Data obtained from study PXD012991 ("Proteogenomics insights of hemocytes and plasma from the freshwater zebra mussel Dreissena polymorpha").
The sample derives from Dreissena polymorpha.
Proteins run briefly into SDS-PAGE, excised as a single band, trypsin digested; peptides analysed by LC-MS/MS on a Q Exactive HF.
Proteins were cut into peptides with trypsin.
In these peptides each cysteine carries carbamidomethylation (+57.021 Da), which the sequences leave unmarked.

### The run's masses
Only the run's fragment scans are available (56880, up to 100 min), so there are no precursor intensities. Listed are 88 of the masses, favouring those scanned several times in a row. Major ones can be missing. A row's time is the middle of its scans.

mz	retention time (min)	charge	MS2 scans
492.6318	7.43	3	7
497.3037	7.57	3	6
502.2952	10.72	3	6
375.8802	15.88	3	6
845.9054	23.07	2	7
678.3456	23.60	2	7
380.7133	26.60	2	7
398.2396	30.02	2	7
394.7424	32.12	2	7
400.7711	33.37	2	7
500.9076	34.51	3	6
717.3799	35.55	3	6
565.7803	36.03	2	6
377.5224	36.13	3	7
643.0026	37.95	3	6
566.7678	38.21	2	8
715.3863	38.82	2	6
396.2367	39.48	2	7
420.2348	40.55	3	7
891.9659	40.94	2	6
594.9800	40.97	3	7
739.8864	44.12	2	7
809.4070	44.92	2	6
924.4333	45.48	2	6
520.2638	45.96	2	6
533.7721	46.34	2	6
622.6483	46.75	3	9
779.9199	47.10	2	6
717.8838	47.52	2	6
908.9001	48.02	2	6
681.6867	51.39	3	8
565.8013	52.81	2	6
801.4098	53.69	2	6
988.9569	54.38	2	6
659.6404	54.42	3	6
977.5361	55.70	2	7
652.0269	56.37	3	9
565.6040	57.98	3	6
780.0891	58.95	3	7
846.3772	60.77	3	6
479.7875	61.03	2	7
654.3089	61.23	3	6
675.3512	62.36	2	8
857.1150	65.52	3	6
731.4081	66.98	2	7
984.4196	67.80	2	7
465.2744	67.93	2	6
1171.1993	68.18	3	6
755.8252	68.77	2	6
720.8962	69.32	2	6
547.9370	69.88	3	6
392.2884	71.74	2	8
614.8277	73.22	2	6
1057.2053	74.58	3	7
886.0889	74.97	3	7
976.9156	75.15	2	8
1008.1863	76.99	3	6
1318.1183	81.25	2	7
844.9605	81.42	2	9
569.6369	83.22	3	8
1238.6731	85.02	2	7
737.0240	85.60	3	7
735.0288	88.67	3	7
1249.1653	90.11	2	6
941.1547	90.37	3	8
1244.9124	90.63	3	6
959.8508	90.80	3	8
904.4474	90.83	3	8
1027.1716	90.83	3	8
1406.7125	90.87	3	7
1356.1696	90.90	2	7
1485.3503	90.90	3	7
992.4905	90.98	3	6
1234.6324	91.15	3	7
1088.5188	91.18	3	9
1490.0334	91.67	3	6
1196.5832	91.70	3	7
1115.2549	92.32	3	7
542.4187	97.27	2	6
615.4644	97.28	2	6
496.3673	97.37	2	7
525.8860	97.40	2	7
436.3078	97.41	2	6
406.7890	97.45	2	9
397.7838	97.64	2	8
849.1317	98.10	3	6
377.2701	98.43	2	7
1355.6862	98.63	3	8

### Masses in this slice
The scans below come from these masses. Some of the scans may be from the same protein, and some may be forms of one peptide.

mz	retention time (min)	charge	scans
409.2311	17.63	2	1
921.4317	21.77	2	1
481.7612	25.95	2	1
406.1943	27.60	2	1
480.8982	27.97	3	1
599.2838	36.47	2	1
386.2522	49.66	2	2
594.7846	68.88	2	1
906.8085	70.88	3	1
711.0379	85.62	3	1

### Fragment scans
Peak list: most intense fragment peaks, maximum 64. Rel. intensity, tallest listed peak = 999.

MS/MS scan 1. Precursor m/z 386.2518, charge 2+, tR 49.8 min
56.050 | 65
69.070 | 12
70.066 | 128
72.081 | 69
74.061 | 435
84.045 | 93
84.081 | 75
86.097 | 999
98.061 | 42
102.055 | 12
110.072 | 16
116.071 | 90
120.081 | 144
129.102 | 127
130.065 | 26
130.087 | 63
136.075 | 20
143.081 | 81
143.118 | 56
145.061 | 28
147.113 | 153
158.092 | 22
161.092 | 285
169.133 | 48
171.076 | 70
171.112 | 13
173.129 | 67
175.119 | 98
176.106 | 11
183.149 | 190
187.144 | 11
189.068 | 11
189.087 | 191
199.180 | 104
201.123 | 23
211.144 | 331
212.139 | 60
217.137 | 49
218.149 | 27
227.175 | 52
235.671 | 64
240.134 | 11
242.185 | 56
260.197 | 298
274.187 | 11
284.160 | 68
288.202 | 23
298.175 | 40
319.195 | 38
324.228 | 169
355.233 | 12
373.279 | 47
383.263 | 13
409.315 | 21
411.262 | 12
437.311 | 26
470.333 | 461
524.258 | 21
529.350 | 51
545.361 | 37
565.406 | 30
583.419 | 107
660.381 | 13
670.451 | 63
Assignments: 147.11 y1+ +K, 260.20 y2+ +L, 373.28 y3+ +I, 470.33 y4+ +P, 235.67 y4++, 583.42 y5+ +L, 670.45 y6+ +S, 189.09 b2+ +TS, 129.10 y1-H2O+, 130.09 y1-NH3+, 242.19 y2-H2O+, 171.08 b2-H2O+, 284.16 b3-H2O+, 74.06 a1+, 161.09 a2+, 173.13 SL-CO internal, 183.15 LP-CO internal, 199.18 IL-CO internal, 201.12 SL internal, 211.14 LP internal, 227.18 IL internal, 298.18 SLP internal, 324.23 LPI internal, 411.26 SLPI internal, 437.31 LPIL internal, 70.07 Imm-P, 84.08 Imm-K-NH3, 86.10 Imm-L/I
Best candidate: TSLPILK 98%
From: Coronin (DPMN_056136, A0A9D4CR63)

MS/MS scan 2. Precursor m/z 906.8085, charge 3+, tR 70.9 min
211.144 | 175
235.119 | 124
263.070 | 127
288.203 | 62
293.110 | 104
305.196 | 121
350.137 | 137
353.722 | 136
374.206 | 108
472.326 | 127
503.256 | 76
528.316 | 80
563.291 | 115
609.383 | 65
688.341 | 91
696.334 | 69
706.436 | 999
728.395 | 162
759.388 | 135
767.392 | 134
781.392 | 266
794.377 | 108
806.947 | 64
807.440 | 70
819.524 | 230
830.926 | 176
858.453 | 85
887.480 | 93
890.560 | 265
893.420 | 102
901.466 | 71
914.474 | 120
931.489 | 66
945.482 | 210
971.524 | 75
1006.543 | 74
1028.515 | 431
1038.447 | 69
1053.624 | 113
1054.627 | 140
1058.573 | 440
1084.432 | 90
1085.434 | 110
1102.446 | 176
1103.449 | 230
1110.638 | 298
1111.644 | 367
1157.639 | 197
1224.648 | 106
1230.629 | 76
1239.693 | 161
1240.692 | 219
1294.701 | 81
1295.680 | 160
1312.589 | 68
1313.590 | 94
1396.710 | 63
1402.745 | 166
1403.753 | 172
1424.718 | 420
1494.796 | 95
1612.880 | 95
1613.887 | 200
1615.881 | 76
Assignments: 528.32 y5+, 688.34 y6+ +C, 759.39 y7+ +A, 858.45 y8+ +V, 945.48 y9+ +S, 1058.57 y10+ +I, 1157.64 y11+ +V, 1294.70 y12+ +H, 1494.80 y14+ +AE, 728.40 b6+, 914.47 b7+ +W, 1028.52 b8+ +N, 563.29 b9++ +P, 1224.65 b10+ +V, 1295.68 b11+ +A, 1424.72 b12+ +E, 781.39 b13++ +H, 830.93 b14++ +V, 887.48 b15++ +I, 235.12 b4-NH3++, 971.52 b17-H2O++
Best candidate: RVETLEWNPVAEHVISVACGPNIK 99%
From: Coronin (DPMN_056136, A0A9D4CR63)

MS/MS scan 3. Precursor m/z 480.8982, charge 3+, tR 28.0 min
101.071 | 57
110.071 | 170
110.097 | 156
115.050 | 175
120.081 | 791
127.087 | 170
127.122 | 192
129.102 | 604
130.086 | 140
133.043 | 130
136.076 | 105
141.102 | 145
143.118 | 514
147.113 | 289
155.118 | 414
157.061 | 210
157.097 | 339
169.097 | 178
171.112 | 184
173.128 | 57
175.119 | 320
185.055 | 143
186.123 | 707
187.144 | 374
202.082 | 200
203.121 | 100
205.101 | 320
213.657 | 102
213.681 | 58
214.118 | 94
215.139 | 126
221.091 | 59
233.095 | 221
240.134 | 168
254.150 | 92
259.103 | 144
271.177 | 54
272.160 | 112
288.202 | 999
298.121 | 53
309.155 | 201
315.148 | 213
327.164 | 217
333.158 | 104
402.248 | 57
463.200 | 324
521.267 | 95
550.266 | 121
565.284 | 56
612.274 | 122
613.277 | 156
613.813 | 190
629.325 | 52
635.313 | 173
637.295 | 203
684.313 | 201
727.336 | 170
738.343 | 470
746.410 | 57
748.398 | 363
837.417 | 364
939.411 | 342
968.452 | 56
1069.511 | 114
Assignments: 147.11 y1+ +K, 550.27 y4+ +CKD, 637.30 y5+ +S, 738.34 y6+ +T, 837.42 y7+ +V, 968.45 y8+ +M, 1069.51 y9+ +T, 202.08 b2+ +SN, 259.10 b3+ +G, 129.10 y1-H2O+, 130.09 y1-NH3+, 185.06 b2-NH3+, 133.04 Imm-C(cam)
Best candidate: SNGITMVTSCKDK 99%
From: Coronin (DPMN_056136, A0A9D4CR63)

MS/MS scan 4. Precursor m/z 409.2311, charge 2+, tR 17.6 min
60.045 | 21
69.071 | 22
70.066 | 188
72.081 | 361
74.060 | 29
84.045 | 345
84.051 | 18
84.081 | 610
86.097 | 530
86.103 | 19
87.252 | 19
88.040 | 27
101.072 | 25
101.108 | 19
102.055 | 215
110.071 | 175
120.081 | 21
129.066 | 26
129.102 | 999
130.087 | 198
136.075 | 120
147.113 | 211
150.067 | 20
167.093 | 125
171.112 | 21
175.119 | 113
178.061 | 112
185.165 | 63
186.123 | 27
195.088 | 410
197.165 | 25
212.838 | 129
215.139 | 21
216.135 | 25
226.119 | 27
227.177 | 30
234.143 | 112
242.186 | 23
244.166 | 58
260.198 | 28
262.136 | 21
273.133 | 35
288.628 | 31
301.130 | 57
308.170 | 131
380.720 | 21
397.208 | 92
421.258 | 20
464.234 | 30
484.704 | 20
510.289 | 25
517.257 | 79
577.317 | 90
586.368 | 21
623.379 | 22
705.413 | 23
Assignments: 147.11 y1+ +K, 234.14 y2+ +S, 397.21 y3+ +Y, 510.29 y4+ +L, 623.38 y5+ +I, 380.72 y6++ +H, 195.09 b2+ +GH, 308.17 b3+ +I, 421.26 b4+ +L, 129.10 y1-H2O+, 130.09 y1-NH3+, 216.14 y2-H2O+, 167.09 a2+, 60.05 Imm-S, 84.08 Imm-K-NH3, 86.10 Imm-L/I, 101.11 Imm-K, 110.07 Imm-H, 136.08 Imm-Y
Best candidate: GHILYSK 99%
From: GOLD domain-containing protein (DPMN_086615, A0A9D4KQT4)

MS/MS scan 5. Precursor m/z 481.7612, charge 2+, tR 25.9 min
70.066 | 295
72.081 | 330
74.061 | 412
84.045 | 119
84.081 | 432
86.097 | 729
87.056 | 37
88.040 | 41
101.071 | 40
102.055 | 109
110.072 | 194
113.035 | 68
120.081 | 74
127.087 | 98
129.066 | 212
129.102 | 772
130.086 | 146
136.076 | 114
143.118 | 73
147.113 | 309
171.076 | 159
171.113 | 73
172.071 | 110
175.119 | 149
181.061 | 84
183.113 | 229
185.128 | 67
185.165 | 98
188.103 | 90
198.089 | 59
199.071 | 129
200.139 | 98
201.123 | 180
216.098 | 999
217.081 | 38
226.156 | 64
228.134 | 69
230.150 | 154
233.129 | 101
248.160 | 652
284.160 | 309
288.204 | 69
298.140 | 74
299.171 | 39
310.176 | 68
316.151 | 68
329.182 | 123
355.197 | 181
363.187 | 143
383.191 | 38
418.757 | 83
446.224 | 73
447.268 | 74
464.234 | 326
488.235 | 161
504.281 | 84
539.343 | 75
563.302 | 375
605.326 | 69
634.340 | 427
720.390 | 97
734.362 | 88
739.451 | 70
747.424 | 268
Assignments: 147.11 y1+ +K, 248.16 y2+ +T, 363.19 y3+ +D, 464.23 y4+ +T, 563.30 y5+ +V, 634.34 y6+ +A, 747.42 y7+ +L, 216.10 b2+ +TN, 329.18 b3+ +L, 129.10 y1-H2O+, 130.09 y1-NH3+, 230.15 y2-H2O+, 446.22 y4-H2O+, 198.09 b2-H2O+, 199.07 b2-NH3+, 383.19 b4-NH3+, 74.06 a1+, 188.10 a2+, 143.12 AV-CO internal, 171.11 AV internal, 183.11 VT-H2O internal, 185.13 LA internal, 200.14 NL-CO internal, 201.12 VT internal, 217.08 TD internal, 228.13 NL internal, 298.14 VTD-H2O internal, 299.17 NLA internal, 316.15 VTD internal, 72.08 Imm-V, 84.08 Imm-K-NH3, 86.10 Imm-L/I, 87.06 Imm-N, 88.04 Imm-D
Best candidate: TNLAVTDTK 99%
From: GOLD domain-containing protein (DPMN_086615, A0A9D4KQT4)

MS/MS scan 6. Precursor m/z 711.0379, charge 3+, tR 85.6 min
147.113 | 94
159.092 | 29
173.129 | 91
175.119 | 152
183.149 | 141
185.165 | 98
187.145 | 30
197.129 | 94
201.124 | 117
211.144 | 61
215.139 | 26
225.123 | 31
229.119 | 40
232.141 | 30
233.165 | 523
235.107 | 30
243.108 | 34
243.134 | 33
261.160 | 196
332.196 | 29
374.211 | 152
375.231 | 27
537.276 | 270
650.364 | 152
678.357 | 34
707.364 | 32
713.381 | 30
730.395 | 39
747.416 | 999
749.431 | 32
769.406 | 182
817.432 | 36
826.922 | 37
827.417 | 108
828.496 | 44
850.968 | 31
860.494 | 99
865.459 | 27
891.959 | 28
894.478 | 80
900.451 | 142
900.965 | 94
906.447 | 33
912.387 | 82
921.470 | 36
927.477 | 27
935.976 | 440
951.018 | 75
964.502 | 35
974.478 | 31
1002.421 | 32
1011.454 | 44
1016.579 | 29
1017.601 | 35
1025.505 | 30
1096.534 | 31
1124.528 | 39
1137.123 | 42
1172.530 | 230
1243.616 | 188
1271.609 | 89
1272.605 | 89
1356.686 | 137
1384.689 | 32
Assignments: 175.12 y1+ +R, 232.14 y2+ +G, 537.28 y5+ +GFT, 650.36 y6+ +L, 747.42 y7+ +P, 374.21 y7++, 860.49 y8+ +L, 1016.58 y10+ +GV, 826.92 y17++, 900.45 y18++ +F, 935.98 y19++ +A, 261.16 b2+ +FI, 332.20 b3+ +A, 1002.42 b10+, 1172.53 b12+ +LG, 1271.61 b13+ +V, 1384.69 b14+ +L, 730.40 y7-NH3+, 927.48 y19-NH3++, 233.17 a2+, 1243.62 a13+, 1356.69 a14+, 183.15 LP-CO internal, 187.15 TL-CO internal, 197.13 TL-H2O internal, 211.14 LP internal, 215.14 TL internal, 1272.61 b13+ iso1
Best candidate: FIAFDNGGGTLGVLPLGFTGR + a sodium ion in place of a proton (+21.982 Da) (site open) 90%
From: Coronin (DPMN_056136, A0A9D4CR63)

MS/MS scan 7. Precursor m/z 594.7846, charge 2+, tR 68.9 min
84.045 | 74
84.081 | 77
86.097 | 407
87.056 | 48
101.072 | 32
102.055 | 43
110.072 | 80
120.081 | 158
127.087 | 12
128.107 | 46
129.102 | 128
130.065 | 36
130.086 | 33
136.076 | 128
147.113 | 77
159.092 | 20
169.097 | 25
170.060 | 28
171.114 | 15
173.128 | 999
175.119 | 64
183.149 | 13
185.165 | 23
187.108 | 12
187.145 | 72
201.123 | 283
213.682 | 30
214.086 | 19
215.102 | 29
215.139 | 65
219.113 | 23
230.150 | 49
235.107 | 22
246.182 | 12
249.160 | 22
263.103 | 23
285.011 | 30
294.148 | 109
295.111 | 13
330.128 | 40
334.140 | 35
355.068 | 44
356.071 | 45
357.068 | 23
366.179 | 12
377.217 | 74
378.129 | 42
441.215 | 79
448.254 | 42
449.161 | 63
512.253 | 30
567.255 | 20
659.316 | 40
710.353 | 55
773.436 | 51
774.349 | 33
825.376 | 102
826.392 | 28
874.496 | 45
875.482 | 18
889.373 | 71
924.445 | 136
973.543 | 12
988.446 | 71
Assignments: 147.11 y1+ +K, 294.15 y2+ +M[Oxidation], 441.22 y3+ +F, 512.25 y4+ +A, 659.32 y5+ +F, 774.35 y6+ +D, 889.37 y7+ +D, 988.45 y8+ +V, 201.12 b2+ +SI, 129.10 y1-H2O+, 130.09 y1-NH3+, 230.15 y2-CH4SO+, 377.22 y3-CH4SO+, 448.25 y4-CH4SO+, 710.35 y6-CH4SO+, 825.38 y7-CH4SO+, 924.45 y8-CH4SO+, 173.13 a2+, 187.11 VD-CO internal, 215.10 VD internal, 219.11 FA internal, 235.11 DF-CO internal, 263.10 DF internal, 295.11 FM[Oxidation] internal, 330.13 VDD internal, 334.14 DFA internal, 366.18 FAF internal, 378.13 DDF internal, 84.08 Imm-K-NH3, 86.10 Imm-L/I, 120.08 Imm-F
Best candidate: SIVDDFAFM[Oxidation]K 99%
From: GOLD domain-containing protein (DPMN_086615, A0A9D4KQT4)

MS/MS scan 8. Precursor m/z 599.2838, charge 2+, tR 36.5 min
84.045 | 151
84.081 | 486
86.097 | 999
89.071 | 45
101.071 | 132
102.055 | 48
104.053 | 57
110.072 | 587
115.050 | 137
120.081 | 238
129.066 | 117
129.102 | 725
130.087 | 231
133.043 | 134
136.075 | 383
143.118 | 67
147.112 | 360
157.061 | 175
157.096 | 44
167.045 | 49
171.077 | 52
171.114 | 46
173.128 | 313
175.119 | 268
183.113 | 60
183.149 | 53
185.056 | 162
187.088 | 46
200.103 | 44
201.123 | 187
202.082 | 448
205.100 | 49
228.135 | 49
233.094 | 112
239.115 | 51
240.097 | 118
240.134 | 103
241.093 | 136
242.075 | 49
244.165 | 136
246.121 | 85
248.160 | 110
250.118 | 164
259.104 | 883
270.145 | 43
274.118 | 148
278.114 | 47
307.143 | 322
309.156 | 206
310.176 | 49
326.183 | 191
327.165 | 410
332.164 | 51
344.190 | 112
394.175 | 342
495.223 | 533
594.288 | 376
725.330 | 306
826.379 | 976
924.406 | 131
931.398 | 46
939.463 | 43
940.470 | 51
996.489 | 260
Compared with scan 3, this peptide measures about 243.12 Da lighter. The peaks in common include scan 3's b2+, b3+ and y1+. Shifted by that mass: that scan's y4+ to 307.14 (y2+ here), y5+ to 394.18 (y3+ here), y6+ to 495.22 (y4+ here), y7+ to 594.29 (y5+ here), y8+ to 725.33 (y6+ here).
Assignments: 147.11 y1+ +K, 307.14 y2+ +C, 394.18 y3+ +S, 495.22 y4+ +T, 594.29 y5+ +V, 725.33 y6+ +M, 826.38 y7+ +T, 939.46 y8+ +I, 996.49 y9+ +G, 202.08 b2+ +SN, 259.10 b3+ +G, 129.10 y1-H2O+, 130.09 y1-NH3+, 185.06 b2-NH3+, 241.09 b3-H2O+, 242.08 b3-NH3+, 143.12 GI-CO internal, 171.11 GI internal, 173.13 VT-CO internal, 183.11 VT-H2O internal, 201.12 VT internal, 205.10 TM-CO internal, 233.09 TM internal, 332.16 TMV internal, 84.08 Imm-K-NH3, 86.10 Imm-L/I, 104.05 Imm-M, 133.04 Imm-C(cam), 940.47 y8+ iso1
Best candidate: SNGITMVTSCK 99%
From: Coronin (DPMN_056136, A0A9D4CR63)

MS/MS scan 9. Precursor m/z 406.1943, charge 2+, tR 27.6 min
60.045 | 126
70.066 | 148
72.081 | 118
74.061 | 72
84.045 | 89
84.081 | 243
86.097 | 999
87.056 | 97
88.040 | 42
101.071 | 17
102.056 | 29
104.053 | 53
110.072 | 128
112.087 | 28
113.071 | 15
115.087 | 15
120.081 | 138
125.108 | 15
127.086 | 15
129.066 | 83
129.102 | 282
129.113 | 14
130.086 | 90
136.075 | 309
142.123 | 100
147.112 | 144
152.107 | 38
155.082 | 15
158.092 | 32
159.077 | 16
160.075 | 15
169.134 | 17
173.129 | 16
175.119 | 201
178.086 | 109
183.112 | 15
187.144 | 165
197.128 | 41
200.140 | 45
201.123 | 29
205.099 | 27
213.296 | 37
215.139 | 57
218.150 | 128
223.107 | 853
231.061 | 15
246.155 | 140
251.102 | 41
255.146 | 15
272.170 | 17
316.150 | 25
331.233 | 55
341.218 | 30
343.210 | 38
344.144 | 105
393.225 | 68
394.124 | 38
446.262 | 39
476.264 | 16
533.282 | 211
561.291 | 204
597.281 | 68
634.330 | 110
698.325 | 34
Assignments: 147.11 y1+ +K, 218.15 y2+ +A, 331.23 y3+ +L, 446.26 y4+ +D, 561.29 y5+ +D, 251.10 b2+ +SY, 129.10 y1-H2O+, 130.09 y1-NH3+, 200.14 y2-H2O+, 201.12 y2-NH3+, 60.05 a1+, 223.11 a2+, 231.06 DD internal, 344.14 DDL internal, 394.12 YDD internal, 84.08 Imm-K-NH3, 86.10 Imm-L/I, 88.04 Imm-D, 136.08 Imm-Y
Best candidate: SYDDLAK 99%
From: GOLD domain-containing protein (DPMN_086615, A0A9D4KQT4)

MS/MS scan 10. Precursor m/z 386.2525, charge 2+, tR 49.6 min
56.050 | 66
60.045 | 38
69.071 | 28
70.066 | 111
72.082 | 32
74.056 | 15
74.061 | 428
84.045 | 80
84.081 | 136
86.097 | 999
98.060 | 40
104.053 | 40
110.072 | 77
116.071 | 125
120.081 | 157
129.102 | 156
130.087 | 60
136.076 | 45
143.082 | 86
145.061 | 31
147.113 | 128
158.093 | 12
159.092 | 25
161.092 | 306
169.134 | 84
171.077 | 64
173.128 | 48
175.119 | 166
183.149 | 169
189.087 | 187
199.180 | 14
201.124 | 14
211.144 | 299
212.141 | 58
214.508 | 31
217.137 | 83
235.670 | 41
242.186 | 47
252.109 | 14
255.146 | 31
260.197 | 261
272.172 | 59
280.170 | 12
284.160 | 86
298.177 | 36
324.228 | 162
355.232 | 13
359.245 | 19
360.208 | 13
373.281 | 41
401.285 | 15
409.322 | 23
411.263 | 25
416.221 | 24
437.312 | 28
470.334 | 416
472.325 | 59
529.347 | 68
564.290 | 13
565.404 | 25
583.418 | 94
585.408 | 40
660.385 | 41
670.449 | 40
The same precursor as scan 1 and at about the same time. The peaks in common include that scan's b2+, y1+, y2+, y3+, y4+, y4++, y5+ and y6+.
Assignments: 147.11 y1+ +K, 260.20 y2+ +L, 373.28 y3+ +I, 470.33 y4+ +P, 235.67 y4++, 583.42 y5+ +L, 670.45 y6+ +S, 189.09 b2+ +TS, 129.10 y1-H2O+, 130.09 y1-NH3+, 242.19 y2-H2O+, 171.08 b2-H2O+, 284.16 b3-H2O+, 74.06 a1+, 161.09 a2+, 173.13 SL-CO internal, 183.15 LP-CO internal, 201.12 SL internal, 211.14 LP internal, 298.18 SLP internal, 324.23 LPI internal, 411.26 SLPI internal, 437.31 LPIL internal, 60.05 Imm-S, 70.07 Imm-P, 84.08 Imm-K-NH3, 86.10 Imm-L/I
Best candidate: TSLPILK 95%
From: Coronin (DPMN_056136, A0A9D4CR63)

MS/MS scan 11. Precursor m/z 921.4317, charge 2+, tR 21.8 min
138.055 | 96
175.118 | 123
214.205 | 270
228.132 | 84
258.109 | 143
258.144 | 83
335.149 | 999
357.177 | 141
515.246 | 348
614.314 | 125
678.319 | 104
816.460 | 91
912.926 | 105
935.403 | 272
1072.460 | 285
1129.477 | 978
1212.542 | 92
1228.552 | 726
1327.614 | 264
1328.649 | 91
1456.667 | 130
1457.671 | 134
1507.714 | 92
Assignments: 175.12 y1+ +R, 335.15 y2+ +C, 935.40 y7+, 1072.46 y8+ +H, 1129.48 y9+ +G, 1228.55 y10+ +V, 1327.61 y11+ +V, 1456.67 y12+ +E, 258.14 b3+ +SAV, 515.25 b5+ +QE, 614.31 b6+ +V, 1507.71 b14+, 912.93 p-NH3++, 228.13 VQ internal, 258.11 QE internal, 357.18 VQE internal, 1457.67 y12+ iso1
Best candidate: SAVQEVVGHENNKDCR 99%
From: Coronin (DPMN_056136, A0A9D4CR63)

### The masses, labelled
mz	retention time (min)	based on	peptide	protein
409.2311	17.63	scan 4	GHILYSK	GOLD domain-containing protein (A0A9D4KQT4)
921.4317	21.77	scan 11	SAVQEVVGHENNKDCR	Coronin (A0A9D4CR63)
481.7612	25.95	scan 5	TNLAVTDTK	GOLD domain-containing protein (A0A9D4KQT4)
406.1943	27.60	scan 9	SYDDLAK	GOLD domain-containing protein (A0A9D4KQT4)
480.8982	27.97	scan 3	SNGITMVTSCKDK	Coronin (A0A9D4CR63)
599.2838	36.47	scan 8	SNGITMVTSCK	Coronin (A0A9D4CR63)
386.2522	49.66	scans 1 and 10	TSLPILK	Coronin (A0A9D4CR63)
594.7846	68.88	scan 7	SIVDDFAFM[Oxidation]K	GOLD domain-containing protein (A0A9D4KQT4)
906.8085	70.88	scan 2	RVETLEWNPVAEHVISVACGPNIK	Coronin (A0A9D4CR63)
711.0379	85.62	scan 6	FIAFDNGGGTLGVLPLGFTGR, carrying a sodium ion in place of a proton (+21.982 Da) at an undetermined site	Coronin (A0A9D4CR63)

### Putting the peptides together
- Scans 1, 2, 3, 6, 8, 10 and 11: 6 peptides of Coronin (DPMN_056136, A0A9D4CR63). These scans cover residues 46-66, 69-75, 133-156, 184-196 and 207-222 of its 429 residues.
- Scans 4, 5, 7 and 9: 4 peptides of GOLD domain-containing protein (DPMN_086615, A0A9D4KQT4). These scans cover residues 57-72, 121-127 and 147-156 of its 206 residues.